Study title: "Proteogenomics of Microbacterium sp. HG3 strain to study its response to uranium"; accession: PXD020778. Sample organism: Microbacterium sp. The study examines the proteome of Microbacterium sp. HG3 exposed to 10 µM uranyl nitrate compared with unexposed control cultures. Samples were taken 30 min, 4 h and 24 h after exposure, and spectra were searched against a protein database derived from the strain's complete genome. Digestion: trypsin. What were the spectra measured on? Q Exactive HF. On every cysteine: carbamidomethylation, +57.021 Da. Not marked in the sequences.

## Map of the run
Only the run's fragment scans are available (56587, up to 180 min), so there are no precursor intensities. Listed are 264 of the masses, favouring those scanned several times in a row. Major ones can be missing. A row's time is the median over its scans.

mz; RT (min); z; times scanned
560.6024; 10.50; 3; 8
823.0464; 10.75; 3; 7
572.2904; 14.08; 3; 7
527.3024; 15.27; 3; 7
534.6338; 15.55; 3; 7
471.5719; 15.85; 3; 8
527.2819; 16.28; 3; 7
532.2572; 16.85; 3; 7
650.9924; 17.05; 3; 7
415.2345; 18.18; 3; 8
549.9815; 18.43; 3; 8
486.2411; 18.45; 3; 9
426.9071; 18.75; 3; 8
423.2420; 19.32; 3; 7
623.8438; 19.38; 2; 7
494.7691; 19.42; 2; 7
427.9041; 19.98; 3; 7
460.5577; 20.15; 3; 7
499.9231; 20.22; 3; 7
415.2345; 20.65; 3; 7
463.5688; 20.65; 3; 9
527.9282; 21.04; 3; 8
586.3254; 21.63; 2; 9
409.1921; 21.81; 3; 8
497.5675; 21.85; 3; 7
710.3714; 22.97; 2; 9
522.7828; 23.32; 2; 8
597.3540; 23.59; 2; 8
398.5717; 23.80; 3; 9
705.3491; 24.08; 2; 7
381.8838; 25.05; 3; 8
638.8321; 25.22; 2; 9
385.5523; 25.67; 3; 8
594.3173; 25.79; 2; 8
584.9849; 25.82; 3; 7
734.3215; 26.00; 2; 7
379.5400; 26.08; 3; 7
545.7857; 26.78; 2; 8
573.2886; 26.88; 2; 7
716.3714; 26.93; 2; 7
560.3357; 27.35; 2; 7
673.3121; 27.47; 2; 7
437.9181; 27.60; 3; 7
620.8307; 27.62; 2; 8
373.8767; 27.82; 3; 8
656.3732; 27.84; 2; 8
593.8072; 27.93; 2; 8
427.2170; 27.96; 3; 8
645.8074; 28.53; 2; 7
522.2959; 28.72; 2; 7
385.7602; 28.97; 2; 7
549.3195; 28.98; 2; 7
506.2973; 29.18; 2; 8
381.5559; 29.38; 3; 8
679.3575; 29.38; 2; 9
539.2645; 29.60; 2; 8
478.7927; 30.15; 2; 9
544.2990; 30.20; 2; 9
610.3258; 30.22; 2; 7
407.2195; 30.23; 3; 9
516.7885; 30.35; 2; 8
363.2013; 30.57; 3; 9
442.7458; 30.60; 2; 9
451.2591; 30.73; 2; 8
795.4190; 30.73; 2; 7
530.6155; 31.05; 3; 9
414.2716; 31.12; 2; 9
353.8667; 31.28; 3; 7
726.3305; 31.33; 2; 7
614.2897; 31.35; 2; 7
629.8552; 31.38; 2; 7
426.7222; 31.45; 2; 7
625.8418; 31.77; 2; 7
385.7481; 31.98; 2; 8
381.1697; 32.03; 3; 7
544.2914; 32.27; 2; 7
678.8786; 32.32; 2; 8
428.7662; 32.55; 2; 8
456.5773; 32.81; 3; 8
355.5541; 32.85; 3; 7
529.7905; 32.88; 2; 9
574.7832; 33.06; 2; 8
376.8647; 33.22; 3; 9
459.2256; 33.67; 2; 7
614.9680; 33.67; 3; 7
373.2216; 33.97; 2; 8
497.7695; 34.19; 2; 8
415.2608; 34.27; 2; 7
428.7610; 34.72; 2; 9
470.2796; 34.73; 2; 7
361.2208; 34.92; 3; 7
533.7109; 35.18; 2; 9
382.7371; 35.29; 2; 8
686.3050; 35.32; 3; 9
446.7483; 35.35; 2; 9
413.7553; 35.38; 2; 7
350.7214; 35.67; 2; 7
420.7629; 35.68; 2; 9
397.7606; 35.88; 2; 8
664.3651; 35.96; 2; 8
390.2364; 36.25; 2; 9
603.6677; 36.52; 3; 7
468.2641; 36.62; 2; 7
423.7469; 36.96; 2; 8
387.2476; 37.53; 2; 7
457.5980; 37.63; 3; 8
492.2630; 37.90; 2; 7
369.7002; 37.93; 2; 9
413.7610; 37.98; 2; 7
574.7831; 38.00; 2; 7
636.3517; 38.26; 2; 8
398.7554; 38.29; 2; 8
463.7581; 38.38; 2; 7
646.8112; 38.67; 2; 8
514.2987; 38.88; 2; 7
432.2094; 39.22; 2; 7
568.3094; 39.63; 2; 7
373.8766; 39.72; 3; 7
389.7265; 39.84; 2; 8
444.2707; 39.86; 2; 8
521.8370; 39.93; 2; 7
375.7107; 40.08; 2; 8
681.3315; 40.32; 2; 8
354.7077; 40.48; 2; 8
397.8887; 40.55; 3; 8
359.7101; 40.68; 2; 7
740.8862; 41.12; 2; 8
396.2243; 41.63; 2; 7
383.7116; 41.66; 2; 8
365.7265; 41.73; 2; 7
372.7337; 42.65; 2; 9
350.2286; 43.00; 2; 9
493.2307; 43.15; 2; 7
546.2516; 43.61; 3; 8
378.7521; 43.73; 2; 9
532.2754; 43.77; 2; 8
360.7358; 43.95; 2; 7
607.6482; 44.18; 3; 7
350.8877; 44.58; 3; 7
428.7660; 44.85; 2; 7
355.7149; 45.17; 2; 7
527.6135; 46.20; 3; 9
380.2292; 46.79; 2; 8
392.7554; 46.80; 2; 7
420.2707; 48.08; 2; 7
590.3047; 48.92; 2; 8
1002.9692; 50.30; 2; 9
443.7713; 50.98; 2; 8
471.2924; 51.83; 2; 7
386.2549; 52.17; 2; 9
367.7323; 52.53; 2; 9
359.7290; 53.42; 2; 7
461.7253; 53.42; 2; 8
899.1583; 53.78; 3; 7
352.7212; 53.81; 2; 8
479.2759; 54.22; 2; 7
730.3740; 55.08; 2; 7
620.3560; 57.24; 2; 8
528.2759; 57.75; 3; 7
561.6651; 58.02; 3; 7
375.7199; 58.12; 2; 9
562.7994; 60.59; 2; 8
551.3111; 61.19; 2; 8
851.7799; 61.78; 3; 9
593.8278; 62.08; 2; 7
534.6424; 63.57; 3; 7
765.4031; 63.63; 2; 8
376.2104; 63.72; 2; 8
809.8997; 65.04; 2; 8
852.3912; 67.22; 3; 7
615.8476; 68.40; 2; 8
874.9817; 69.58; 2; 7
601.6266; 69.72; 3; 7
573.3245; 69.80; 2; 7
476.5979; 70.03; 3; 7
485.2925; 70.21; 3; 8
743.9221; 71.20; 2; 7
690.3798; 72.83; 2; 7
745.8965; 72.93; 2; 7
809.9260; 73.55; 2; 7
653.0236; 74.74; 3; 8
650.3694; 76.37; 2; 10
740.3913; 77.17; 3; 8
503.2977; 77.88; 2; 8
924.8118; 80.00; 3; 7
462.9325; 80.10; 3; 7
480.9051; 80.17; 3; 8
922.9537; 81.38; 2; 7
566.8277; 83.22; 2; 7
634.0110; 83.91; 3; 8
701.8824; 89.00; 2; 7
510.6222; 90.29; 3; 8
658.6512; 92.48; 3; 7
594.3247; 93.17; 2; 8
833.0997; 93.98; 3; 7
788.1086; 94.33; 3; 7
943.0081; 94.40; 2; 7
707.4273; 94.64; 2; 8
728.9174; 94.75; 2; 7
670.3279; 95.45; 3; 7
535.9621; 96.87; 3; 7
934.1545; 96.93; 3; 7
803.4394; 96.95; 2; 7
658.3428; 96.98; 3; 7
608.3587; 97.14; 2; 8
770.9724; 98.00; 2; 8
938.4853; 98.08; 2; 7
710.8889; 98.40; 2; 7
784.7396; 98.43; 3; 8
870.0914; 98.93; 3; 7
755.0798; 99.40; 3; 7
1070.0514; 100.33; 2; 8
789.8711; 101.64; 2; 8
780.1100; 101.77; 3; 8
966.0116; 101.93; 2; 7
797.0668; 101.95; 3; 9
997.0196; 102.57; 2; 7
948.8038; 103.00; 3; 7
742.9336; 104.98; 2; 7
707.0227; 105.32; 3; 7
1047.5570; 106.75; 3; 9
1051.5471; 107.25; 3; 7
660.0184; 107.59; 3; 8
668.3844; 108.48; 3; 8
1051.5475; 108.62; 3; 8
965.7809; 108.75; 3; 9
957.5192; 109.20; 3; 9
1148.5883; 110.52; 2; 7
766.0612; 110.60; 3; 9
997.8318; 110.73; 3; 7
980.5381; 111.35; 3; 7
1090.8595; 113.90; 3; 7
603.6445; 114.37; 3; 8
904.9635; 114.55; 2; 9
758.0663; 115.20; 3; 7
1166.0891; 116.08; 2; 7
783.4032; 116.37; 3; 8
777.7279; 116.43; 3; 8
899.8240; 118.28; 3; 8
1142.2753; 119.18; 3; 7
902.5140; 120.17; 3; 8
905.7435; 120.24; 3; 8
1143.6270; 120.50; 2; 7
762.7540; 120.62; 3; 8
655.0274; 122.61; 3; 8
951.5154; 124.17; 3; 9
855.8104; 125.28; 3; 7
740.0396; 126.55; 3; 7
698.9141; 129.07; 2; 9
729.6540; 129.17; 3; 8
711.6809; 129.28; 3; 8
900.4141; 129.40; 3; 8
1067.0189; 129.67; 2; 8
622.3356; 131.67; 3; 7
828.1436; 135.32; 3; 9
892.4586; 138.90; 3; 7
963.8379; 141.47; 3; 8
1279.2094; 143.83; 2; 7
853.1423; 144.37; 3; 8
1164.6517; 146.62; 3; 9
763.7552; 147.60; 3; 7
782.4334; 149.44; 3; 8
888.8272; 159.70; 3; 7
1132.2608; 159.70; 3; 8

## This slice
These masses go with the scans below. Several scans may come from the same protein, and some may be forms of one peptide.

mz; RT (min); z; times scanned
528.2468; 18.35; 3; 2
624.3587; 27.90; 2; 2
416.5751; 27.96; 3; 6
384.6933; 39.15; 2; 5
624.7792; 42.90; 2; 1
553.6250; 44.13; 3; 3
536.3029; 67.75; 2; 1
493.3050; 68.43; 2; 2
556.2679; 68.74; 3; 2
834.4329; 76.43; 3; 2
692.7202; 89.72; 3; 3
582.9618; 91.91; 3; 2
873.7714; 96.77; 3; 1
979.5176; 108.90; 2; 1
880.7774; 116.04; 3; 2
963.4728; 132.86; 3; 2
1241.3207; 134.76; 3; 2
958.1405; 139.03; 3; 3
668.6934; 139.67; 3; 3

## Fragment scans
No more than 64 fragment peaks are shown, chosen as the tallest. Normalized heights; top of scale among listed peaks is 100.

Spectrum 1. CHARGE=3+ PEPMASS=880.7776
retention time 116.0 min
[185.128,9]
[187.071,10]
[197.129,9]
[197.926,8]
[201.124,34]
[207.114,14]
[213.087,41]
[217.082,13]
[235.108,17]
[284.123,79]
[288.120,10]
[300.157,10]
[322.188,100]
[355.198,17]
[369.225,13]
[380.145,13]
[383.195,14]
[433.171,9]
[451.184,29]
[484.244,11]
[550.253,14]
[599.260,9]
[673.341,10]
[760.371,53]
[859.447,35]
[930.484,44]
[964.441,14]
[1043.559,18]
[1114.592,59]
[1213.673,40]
What each peak is:
  322.188 y(2) +FR
  673.341 y(5) +HVD
  760.371 y(6) +S
  859.447 y(7) +V
  930.484 y(8) +A
  1043.559 y(9) +L
  1114.592 y(10) +A
  1213.673 y(11) +V
  201.124 b(2) +VT
  484.244 b(5) +PDA
  185.128 int AL
  187.071 int DA
  213.087 int PD
  217.082 int TD
  284.123 int PDA
  288.120 int TDA
  300.157 int DAL
  383.195 int PDAV
Best candidate: VTPDAVTDALDDDVVALAVSHVDFR (90%)

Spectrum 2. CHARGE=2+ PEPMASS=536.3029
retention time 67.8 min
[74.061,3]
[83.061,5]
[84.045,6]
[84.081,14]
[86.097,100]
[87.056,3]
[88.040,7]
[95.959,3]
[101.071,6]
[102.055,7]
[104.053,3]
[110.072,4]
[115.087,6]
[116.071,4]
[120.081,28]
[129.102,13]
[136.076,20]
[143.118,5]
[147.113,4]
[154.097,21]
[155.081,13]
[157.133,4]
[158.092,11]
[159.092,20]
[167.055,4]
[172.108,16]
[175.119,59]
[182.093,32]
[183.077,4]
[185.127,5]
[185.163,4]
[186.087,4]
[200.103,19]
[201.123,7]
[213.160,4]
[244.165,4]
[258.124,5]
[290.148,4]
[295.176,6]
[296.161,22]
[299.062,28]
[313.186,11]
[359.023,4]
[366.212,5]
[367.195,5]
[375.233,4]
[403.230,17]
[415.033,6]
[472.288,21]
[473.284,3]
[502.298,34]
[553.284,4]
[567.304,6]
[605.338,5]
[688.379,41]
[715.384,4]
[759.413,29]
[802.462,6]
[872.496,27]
What each peak is:
  175.119 y(1) +R
  290.148 y(2) +D
  403.230 y(3) +I
  502.298 y(4) +V
  688.379 y(5) +W
  759.413 y(6) +A
  872.496 y(7) +L
  200.103 b(2) +QA
  313.186 b(3) +L
  158.092 y(1)-17
  182.093 b(2)-18
  183.077 b(2)-17
  295.176 b(3)-18
  296.161 b(3)-17
  366.212 b(4)-18
  367.195 b(4)-17
  553.284 b(5)-17
  101.071 a(1)
  172.108 a(2)
  157.133 int AL-28
  185.127 int AL
  185.163 int VI-28
  213.160 int VI
  258.124 int AW
  84.045 Q-17 immonium
  86.097 L/I immonium
  88.040 D immonium
  159.092 W immonium
Best candidate: QALAWVIDR (99%)
Source protein: ABC transporter substrate-binding protein (NMQ05_01785, A0ACD4B7I7, Microbacterium maritypicum)

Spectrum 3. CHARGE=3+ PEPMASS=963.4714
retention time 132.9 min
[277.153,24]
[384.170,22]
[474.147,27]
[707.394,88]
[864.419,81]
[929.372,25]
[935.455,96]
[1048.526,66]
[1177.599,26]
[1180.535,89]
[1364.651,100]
What each peak is:
  864.419 y(8)
  935.455 y(9) +A
  1048.526 y(10) +L
  1177.599 y(11) +E
  384.170 b(3) +HVM[Oxidation]
  707.394 b(6) +PLI
  1180.535 b(10)
  1364.651 b(12) +LA
  277.153 int YL
  474.147 int QDDD
Best candidate: HVM[Oxidation]PLIQDDDLAYLAELADEMSAAIK (90%)

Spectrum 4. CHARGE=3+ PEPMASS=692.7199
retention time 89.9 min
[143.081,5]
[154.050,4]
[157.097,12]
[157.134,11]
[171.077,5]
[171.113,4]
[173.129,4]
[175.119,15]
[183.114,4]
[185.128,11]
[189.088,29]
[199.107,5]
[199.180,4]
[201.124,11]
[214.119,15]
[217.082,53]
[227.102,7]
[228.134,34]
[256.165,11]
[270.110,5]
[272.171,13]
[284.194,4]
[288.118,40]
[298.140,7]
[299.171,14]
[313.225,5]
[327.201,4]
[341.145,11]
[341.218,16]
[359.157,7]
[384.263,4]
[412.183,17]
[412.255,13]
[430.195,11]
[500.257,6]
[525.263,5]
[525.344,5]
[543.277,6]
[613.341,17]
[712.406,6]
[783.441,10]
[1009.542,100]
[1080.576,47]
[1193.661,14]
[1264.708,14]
What each peak is:
  175.119 y(1) +R
  500.257 y(4) +TSH
  613.341 y(5) +I
  712.406 y(6) +V
  783.441 y(7) +A
  1009.542 y(9) +PE
  1080.576 y(10) +A
  1193.661 y(11) +I
  1264.708 y(12) +A
  217.082 b(2) +SE
  288.118 b(3) +A
  359.157 b(4) +A
  430.195 b(5) +A
  543.277 b(6) +L
  270.110 b(3)-18
  341.145 b(4)-18
  412.183 b(5)-18
  525.263 b(6)-18
  189.088 a(2)
  143.081 int AA
  157.097 int GV
  157.134 int AL-28
  171.113 int LG
  185.128 int AL
  199.107 int PE-28
  214.119 int AAA
  227.102 int PE
  228.134 int GVA
  256.165 int AAL
  284.194 int LLG
  298.140 int APE
  327.201 int AAAL
  341.218 int LGVA
Best candidate: SEAAALLGVAIAPEAVITSHR (99%)

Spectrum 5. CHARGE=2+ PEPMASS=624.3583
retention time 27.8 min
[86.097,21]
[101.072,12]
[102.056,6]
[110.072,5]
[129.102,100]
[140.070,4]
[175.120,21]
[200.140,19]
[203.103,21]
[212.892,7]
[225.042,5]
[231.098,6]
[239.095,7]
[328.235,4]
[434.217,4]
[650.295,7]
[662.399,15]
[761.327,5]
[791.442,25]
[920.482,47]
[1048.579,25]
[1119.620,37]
What each peak is:
  175.120 y(1) +R
  662.399 y(5)
  791.442 y(6) +E
  920.482 y(7) +E
  1048.579 y(8) +K
  1119.620 y(9) +A
  200.140 b(2) +KA
  328.235 b(3) +K
  86.097 L/I immonium
  102.056 E immonium
Best candidate: KAKEELFNLR (99%)
Source protein: Large ribosomal subunit protein uL29 (rpmC, A0A4Y4B184, Microbacterium maritypicum)

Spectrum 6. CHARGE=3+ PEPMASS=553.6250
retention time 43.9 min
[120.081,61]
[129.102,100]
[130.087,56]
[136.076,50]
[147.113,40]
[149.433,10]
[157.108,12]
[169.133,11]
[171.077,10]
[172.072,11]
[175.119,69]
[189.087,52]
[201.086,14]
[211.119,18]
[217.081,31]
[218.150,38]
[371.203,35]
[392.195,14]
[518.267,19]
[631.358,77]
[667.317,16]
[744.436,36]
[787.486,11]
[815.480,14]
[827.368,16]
What each peak is:
  175.119 y(1) +R
  371.203 b(3) +RVD
  518.267 b(4) +F
  631.358 b(5) +L
  744.436 b(6) +I
  815.480 b(7) +A
  157.108 y(1)-18
  827.368 y(7)-17
  787.486 a(7)
  120.081 F immonium
Best candidate: RVDFLIAPDDDARR (90%)

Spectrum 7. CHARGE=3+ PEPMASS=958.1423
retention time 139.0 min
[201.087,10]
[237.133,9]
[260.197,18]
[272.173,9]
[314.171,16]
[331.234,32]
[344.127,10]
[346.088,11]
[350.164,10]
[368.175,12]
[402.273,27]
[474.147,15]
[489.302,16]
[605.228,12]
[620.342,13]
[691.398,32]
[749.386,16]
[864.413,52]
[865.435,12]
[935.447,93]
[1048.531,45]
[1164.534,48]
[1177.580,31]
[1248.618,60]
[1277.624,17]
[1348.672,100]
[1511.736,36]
Compared with scan 3, the neutral mass is about 15.99 Da lighter. Recurring here: scan 3's y(8), y(9), y(10) and y(11). Shifted by that mass: that scan's b(3) to 368.175, b(6) to 691.398, b(10) to 1164.534, b(12) to 1348.672.
What each peak is:
  260.197 y(2) +IK
  331.234 y(3) +A
  402.273 y(4) +A
  489.302 y(5) +S
  620.342 y(6) +M
  749.386 y(7) +E
  864.413 y(8) +D
  935.447 y(9) +A
  1048.531 y(10) +L
  1177.580 y(11) +E
  1248.618 y(12) +A
  237.133 b(2) +HV
  368.175 b(3) +M
  691.398 b(6) +PLI
  1164.534 b(10)
  1277.624 b(11) +L
  1348.672 b(12) +A
  1511.736 b(13) +Y
  350.164 b(3)-18
  201.087 int AE
  314.171 int LAE
  346.088 int DDD
  474.147 int QDDD
Best candidate: HVMPLIQDDDLAYLAELADEMSAAIK (99%)

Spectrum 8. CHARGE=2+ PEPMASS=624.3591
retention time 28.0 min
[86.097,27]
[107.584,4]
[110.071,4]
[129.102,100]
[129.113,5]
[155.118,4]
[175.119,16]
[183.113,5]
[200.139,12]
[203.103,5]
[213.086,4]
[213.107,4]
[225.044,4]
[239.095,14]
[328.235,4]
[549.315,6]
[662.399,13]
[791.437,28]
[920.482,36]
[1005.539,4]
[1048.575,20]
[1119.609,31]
The same precursor as scan 5 and at about the same time. Shared peaks include scan 5's b(2), b(3), y(1), y(5), y(6), y(7), y(8) and y(9).
What each peak is:
  175.119 y(1) +R
  549.315 y(4) +FNL
  662.399 y(5) +L
  791.437 y(6) +E
  920.482 y(7) +E
  1048.575 y(8) +K
  1119.609 y(9) +A
  200.139 b(2) +KA
  328.235 b(3) +K
  183.113 b(2)-17
  86.097 L/I immonium
  129.113 R immonium
Best candidate: KAKEELFNLR (99%)
Source protein: Large ribosomal subunit protein uL29 (rpmC, A0A4Y4B184, Microbacterium maritypicum)

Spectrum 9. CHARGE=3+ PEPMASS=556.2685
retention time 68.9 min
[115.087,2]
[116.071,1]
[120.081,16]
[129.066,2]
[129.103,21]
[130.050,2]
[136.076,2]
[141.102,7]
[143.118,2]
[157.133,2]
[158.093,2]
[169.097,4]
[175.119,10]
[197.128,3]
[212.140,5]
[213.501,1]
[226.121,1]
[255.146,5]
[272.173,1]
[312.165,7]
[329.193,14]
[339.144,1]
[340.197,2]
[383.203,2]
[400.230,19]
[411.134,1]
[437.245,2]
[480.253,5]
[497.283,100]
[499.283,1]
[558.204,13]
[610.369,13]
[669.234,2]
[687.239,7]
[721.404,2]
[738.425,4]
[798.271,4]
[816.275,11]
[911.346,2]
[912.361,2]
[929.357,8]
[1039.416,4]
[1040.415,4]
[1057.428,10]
What each peak is:
  175.119 y(1) +R
  272.173 y(2) +P
  329.193 y(3) +G
  400.230 y(4) +A
  497.283 y(5) +P
  610.369 y(6) +L
  1057.428 b(9)
  158.093 y(1)-17
  255.146 y(2)-17
  312.165 y(3)-17
  383.203 y(4)-17
  480.253 y(5)-17
  798.271 b(7)-17
  1039.416 b(9)-18
  129.066 int AG
  141.102 int PA-28
  169.097 int PA
  226.121 int PAG
  1040.415 b(9)-18 iso1
Best candidate: M[Oxidation]QHATDDELLPAGPR (35%)

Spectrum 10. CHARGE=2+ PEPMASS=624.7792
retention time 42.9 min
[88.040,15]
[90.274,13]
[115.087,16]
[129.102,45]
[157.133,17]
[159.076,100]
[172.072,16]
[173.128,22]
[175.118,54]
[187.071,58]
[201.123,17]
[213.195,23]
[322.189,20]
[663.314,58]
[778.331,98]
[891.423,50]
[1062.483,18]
What each peak is:
  175.118 y(1) +R
  663.314 y(5)
  778.331 y(6) +D
  891.423 y(7) +L
  1062.483 y(9) +GN
  187.071 b(2) +DA
  88.040 a(1)
  159.076 a(2)
  172.072 int GN
Best candidate: DAGNLDEEVMR (99%)
Source protein: Sodium:proton antiporter (NMQ05_15720, A0ACD4B587, Microbacterium maritypicum)

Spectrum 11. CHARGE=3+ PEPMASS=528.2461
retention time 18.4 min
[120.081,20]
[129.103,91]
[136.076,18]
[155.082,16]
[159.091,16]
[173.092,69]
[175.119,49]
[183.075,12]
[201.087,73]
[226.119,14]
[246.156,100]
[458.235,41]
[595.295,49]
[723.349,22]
What each peak is:
  175.119 y(1) +R
  246.156 y(2) +A
  458.235 y(4) +PD
  595.295 y(5) +H
  723.349 y(6) +Q
  201.087 b(2) +EA
  183.075 b(2)-18
  173.092 a(2)
  159.091 W immonium
Best candidate: EAAEATTWQHPDAR (90%)

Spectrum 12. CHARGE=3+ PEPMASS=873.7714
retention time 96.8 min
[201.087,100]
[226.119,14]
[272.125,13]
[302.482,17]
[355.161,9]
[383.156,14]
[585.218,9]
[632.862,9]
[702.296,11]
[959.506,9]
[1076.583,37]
What each peak is:
  1076.583 y(9)
  959.506 y(18)^2+
  201.087 b(2) +EA
  272.125 b(3) +A
  702.296 b(7)
  383.156 b(4)-18
  585.218 b(6)-18
Best candidate: EAAESDVIVMAAAVADYRPVAVSER (60%)

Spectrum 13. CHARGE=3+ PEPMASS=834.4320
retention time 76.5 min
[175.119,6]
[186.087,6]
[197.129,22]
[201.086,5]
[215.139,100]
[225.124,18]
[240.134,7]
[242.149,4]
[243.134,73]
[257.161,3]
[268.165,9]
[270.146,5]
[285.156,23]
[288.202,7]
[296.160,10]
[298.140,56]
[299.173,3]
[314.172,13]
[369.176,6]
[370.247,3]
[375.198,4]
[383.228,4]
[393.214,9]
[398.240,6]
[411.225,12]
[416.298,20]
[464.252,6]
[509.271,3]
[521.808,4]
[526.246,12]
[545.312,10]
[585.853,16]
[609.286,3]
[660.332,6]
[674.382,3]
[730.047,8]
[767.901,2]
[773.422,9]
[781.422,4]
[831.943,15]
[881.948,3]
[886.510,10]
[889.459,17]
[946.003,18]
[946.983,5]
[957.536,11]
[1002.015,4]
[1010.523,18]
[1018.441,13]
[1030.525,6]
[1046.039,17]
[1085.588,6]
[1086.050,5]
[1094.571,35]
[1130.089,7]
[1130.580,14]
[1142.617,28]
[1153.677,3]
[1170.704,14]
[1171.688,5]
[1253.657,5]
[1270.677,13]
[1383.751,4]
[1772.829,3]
What each peak is:
  416.298 y(3) +LRK
  674.382 y(5) +EE
  1170.704 y(9)
  585.853 y(9)^2+
  781.422 y(12)^2+ +FED
  831.943 y(13)^2+ +T
  889.459 y(14)^2+ +D
  946.003 y(15)^2+ +L
  1010.523 y(16)^2+ +E
  1046.039 y(17)^2+ +A
  1094.571 y(18)^2+ +P
  730.047 y(18)^3+
  1130.089 y(19)^2+ +A
  243.134 b(2) +EL
  314.172 b(3) +A
  411.225 b(4) +P
  1153.677 y(9)-17
  1002.015 y(16)-17^2+
  1086.050 y(18)-17^2+
  225.124 b(2)-18
  296.160 b(3)-18
  393.214 b(4)-18
  464.252 b(5)-18
  215.139 a(2)
  383.228 a(4)
  201.086 int AE
  240.134 int APA
  298.140 int PAE
  369.176 int APAE
Best candidate: ELAPAELDTFEDQRLVEELRK (99%)
Source protein: Large ribosomal subunit protein uL29 (rpmC, A0A4Y4B184, Microbacterium maritypicum)
Likely co-fragmented peptide: VGQLQGQALLDGLAER, 2+, precursor 834.46. Ions: y(1) 175.119, b(3) 285.156, y(3) 375.198, b(4) 398.240, y(6) 660.332, y(7) 773.422, y(9) 957.536, y(11) 1142.617, y(12) 1270.677

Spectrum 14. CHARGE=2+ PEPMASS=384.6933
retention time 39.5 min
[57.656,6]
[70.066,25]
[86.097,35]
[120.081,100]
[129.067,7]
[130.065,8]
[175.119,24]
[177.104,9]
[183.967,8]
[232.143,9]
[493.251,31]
What each peak is:
  175.119 y(1) +R
  232.143 y(2) +G
  493.251 y(4) +NF
  129.067 b(2) +AG
  120.081 F immonium
Best candidate: AGFNFGR (99%)
Source protein: ABC transporter substrate-binding protein (NMQ05_01785, A0ACD4B7I7, Microbacterium maritypicum)

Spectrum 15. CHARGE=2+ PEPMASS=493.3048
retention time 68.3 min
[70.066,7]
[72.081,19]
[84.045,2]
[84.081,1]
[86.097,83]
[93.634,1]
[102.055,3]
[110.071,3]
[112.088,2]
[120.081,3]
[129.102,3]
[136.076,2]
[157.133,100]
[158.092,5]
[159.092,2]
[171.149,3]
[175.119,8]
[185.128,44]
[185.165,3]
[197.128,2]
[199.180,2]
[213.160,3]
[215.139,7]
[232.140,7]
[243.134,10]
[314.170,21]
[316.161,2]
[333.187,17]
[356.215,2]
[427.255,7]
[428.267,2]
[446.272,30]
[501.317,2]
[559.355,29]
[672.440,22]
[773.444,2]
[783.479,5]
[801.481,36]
What each peak is:
  175.119 y(1) +R
  232.140 y(2) +G
  333.187 y(3) +T
  446.272 y(4) +L
  559.355 y(5) +L
  672.440 y(6) +L
  801.481 y(7) +E
  185.128 b(2) +AI
  314.170 b(3) +E
  427.255 b(4) +L
  158.092 y(1)-17
  316.161 y(3)-17
  783.479 y(7)-18
  157.133 a(2)
  197.128 int LT-18
  215.139 int LT
  243.134 int IE
  356.215 int IEL
  84.045 E-18 immonium
  86.097 L/I immonium
  102.055 E immonium
  112.088 R-17 immonium
Best candidate: AIELLLTGR (99%)
Source protein: Enoyl-CoA hydratase/isomerase family protein (NMQ05_05820, A0ACD4B965, Microbacterium maritypicum)

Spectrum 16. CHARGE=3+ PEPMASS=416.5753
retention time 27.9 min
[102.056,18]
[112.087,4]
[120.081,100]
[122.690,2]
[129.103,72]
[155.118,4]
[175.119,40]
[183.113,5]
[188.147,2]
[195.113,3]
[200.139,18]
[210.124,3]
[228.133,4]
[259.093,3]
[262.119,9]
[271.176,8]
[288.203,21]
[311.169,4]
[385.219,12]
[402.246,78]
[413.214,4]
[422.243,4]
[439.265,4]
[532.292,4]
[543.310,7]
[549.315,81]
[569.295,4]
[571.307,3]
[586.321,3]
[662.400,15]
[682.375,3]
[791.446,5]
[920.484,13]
Same neutral mass as scan 8, in a different charge state and at about the same time. Recurring here: scan 8's b(2), y(1), y(4), y(5), y(6) and y(7).
What each peak is:
  175.119 y(1) +R
  288.203 y(2) +L
  402.246 y(3) +N
  549.315 y(4) +F
  662.400 y(5) +L
  791.446 y(6) +E
  920.484 y(7) +E
  200.139 b(2) +KA
  586.321 b(5) +KEE
  271.176 y(2)-17
  385.219 y(3)-17
  532.292 y(4)-17
  183.113 b(2)-17
  439.265 b(4)-18
  569.295 b(5)-17
  682.375 b(6)-17
  228.133 int NL
  259.093 int EE
  262.119 int FN
  102.056 E immonium
  112.087 R-17 immonium
  120.081 F immonium
Best candidate: KAKEELFNLR (99%)
Source protein: Large ribosomal subunit protein uL29 (rpmC, A0A4Y4B184, Microbacterium maritypicum)

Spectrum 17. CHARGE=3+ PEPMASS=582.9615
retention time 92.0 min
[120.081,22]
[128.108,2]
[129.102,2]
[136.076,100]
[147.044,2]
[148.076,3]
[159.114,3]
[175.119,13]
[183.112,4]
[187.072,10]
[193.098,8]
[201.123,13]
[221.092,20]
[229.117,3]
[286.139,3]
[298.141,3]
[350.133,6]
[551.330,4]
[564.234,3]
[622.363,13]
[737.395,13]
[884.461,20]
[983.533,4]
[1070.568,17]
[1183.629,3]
What each peak is:
  175.119 y(1) +R
  551.330 y(4) +FTK
  622.363 y(5) +A
  737.395 y(6) +D
  884.461 y(7) +F
  983.533 y(8) +V
  1070.568 y(9) +S
  1183.629 y(10) +L
  221.092 b(2) +YG
  350.133 b(3) +E
  564.234 b(5) +VD
  193.098 a(2)
  183.112 int LS-18
  187.072 int GE
  201.123 int LS
  229.117 int EV
  286.139 int GEV
  120.081 F immonium
  136.076 Y immonium
Best candidate: YGEVDLSVFDAFTKR (99%)
Source protein: Sodium:proton antiporter (NMQ05_15720, A0ACD4B587, Microbacterium maritypicum)

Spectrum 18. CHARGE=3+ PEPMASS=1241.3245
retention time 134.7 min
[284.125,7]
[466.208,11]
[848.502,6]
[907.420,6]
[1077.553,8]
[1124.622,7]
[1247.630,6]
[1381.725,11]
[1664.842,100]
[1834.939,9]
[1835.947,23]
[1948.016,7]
What each peak is:
  848.502 y(7)
  1124.622 y(9) +FE
  1381.725 y(11) +WA
  1664.842 y(14) +PAD
  1834.939 y(16) +AV
  1948.016 y(17) +I
  466.208 b(5)
  907.420 b(10)
  1077.553 b(12) +AV
  1247.630 b(14) +GL
  284.125 int PAD
Best candidate: AGHAEPTSGVAVGLTQANLIAVPADWAFETLLFAQR (90%)

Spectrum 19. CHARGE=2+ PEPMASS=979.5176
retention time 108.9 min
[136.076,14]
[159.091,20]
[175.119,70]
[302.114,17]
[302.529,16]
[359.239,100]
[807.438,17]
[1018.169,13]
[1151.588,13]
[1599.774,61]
What each peak is:
  175.119 y(1) +R
  359.239 y(3) +IA
  807.438 y(7)
  1151.588 b(10)
  1599.774 b(14)
  136.076 Y immonium
  159.091 W immonium
Best candidate: [Gln->pyro-Glu]-QALAWVIDRDAYVDIAR (60%)
Source protein: ABC transporter substrate-binding protein (NMQ05_01785, A0ACD4B7I7, Microbacterium maritypicum), if the peptide is right

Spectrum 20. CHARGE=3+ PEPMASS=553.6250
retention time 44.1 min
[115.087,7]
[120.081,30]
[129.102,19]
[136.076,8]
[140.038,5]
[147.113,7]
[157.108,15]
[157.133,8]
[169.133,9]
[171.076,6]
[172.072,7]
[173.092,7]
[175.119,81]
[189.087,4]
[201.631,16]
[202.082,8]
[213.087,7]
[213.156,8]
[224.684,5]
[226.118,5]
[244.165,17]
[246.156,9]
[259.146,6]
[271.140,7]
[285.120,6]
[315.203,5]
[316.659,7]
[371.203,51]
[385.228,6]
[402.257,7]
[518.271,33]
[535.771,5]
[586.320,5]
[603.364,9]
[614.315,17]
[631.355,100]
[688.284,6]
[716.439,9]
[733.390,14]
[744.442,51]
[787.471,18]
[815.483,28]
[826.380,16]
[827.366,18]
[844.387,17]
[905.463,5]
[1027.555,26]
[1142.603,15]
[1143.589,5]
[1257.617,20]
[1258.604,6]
Same precursor as scan 6 and at about the same time. Recurring here: scan 6's b(3), b(4), b(5), b(6), b(7) and y(1).
What each peak is:
  175.119 y(1) +R
  402.257 y(3) +AR
  201.631 y(3)^2+
  259.146 y(4)^2+ +D
  316.659 y(5)^2+ +D
  844.387 y(7) +PD
  371.203 b(3) +RVD
  518.271 b(4) +F
  631.355 b(5) +L
  744.442 b(6) +I
  815.483 b(7) +A
  1027.555 b(9) +PD
  1257.617 b(11) +DD
  157.108 y(1)-18
  385.228 y(3)-17
  826.380 y(7)-18
  827.366 y(7)-17
  120.081 b(2)-17^2+
  603.364 a(5)
  213.087 int PD
Best candidate: RVDFLIAPDDDARR (99%)

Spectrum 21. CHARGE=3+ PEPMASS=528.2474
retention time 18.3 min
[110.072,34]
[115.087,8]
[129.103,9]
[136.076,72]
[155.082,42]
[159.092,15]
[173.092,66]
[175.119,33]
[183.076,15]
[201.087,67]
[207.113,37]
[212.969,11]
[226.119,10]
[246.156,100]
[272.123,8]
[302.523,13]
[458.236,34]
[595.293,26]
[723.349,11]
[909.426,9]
Same precursor as scan 11 and at about the same time. Recurring here: that scan's b(2), y(1), y(2), y(4), y(5) and y(6).
What each peak is:
  175.119 y(1) +R
  246.156 y(2) +A
  458.236 y(4) +PD
  595.293 y(5) +H
  723.349 y(6) +Q
  909.426 y(7) +W
  201.087 b(2) +EA
  272.123 b(3) +A
  183.076 b(2)-18
  173.092 a(2)
  110.072 H immonium
  159.092 W immonium
Best candidate: EAAEATTWQHPDAR (99%)

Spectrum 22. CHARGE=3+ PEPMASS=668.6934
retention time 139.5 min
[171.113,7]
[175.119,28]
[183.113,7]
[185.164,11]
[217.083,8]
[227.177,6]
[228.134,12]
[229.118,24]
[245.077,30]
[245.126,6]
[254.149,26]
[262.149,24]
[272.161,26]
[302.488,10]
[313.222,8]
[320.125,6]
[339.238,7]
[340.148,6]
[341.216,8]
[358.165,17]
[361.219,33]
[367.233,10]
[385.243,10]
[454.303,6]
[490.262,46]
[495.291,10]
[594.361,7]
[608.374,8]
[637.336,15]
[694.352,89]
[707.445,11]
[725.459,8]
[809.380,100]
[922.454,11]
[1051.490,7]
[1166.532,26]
What each peak is:
  175.119 y(1) +R
  262.149 y(2) +S
  361.219 y(3) +V
  490.262 y(4) +E
  637.336 y(5) +F
  694.352 y(6) +G
  809.380 y(7) +D
  922.454 y(8) +L
  1051.490 y(9) +E
  1166.532 y(10) +D
  171.113 b(2) +LG
  272.161 b(3) +T
  385.243 b(4) +I
  725.459 b(8)
  245.126 y(2)-17
  254.149 b(3)-18
  367.233 b(4)-18
  608.374 b(7)-18
  707.445 b(8)-18
  217.083 int DE-28
  227.177 int II
  228.134 int GAV
  229.118 int ID
  245.077 int DE
  320.125 int DGF
  341.216 int IGAV
Best candidate: LGTIIGAVIDELDGFEVSR (99%)

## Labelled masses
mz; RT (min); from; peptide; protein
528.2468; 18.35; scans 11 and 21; EAAEATTWQHPDAR; -
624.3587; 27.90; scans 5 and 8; KAKEELFNLR; rpmC
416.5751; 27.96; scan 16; KAKEELFNLR; rpmC
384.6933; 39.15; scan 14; AGFNFGR; ABC transporter substrate-binding protein (A0ACD4B7I7)
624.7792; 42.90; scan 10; DAGNLDEEVMR; Sodium:proton antiporter (A0ACD4B587)
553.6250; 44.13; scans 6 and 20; RVDFLIAPDDDARR; -
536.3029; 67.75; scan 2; QALAWVIDR; ABC transporter substrate-binding protein (A0ACD4B7I7)
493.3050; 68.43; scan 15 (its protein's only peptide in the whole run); AIELLLTGR; Enoyl-CoA hydratase/isomerase family protein (A0ACD4B965) (rests on one peptide)
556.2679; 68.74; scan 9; M[Oxidation]QHATDDELLPAGPR (only a guess); -
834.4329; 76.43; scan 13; ELAPAELDTFEDQRLVEELRK; rpmC
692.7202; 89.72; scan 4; SEAAALLGVAIAPEAVITSHR; -
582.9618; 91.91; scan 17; YGEVDLSVFDAFTKR; Sodium:proton antiporter (A0ACD4B587)
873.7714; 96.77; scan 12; EAAESDVIVMAAAVADYRPVAVSER (uncertain); -
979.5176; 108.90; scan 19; [Gln->pyro-Glu]-QALAWVIDRDAYVDIAR (uncertain); ABC transporter substrate-binding protein (A0ACD4B7I7), if the peptide is right
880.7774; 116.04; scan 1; VTPDAVTDALDDDVVALAVSHVDFR; -
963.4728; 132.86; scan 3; HVM[Oxidation]PLIQDDDLAYLAELADEMSAAIK; -
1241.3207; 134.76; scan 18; AGHAEPTSGVAVGLTQANLIAVPADWAFETLLFAQR; -
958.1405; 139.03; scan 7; HVMPLIQDDDLAYLAELADEMSAAIK; -
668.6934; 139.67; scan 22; LGTIIGAVIDELDGFEVSR; -

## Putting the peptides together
- Scans 2 and 14: 2 peptides of ABC transporter substrate-binding protein (NMQ05_01785, A0ACD4B7I7, Microbacterium maritypicum). These scans cover residues 300-308 and 460-466 of its 553 residues. Scan 19 may belong here too.
- Scans 5, 8, 13 and 16: 2 peptides of Large ribosomal subunit protein uL29 (rpmC, A0A4Y4B184, Microbacterium maritypicum). These scans cover residues 7-36 of its 105 residues.
- Scans 10 and 17: 2 peptides of Sodium:proton antiporter (NMQ05_15720, A0ACD4B587, Microbacterium maritypicum). These scans cover residues 481-495 and 541-551 of its 576 residues.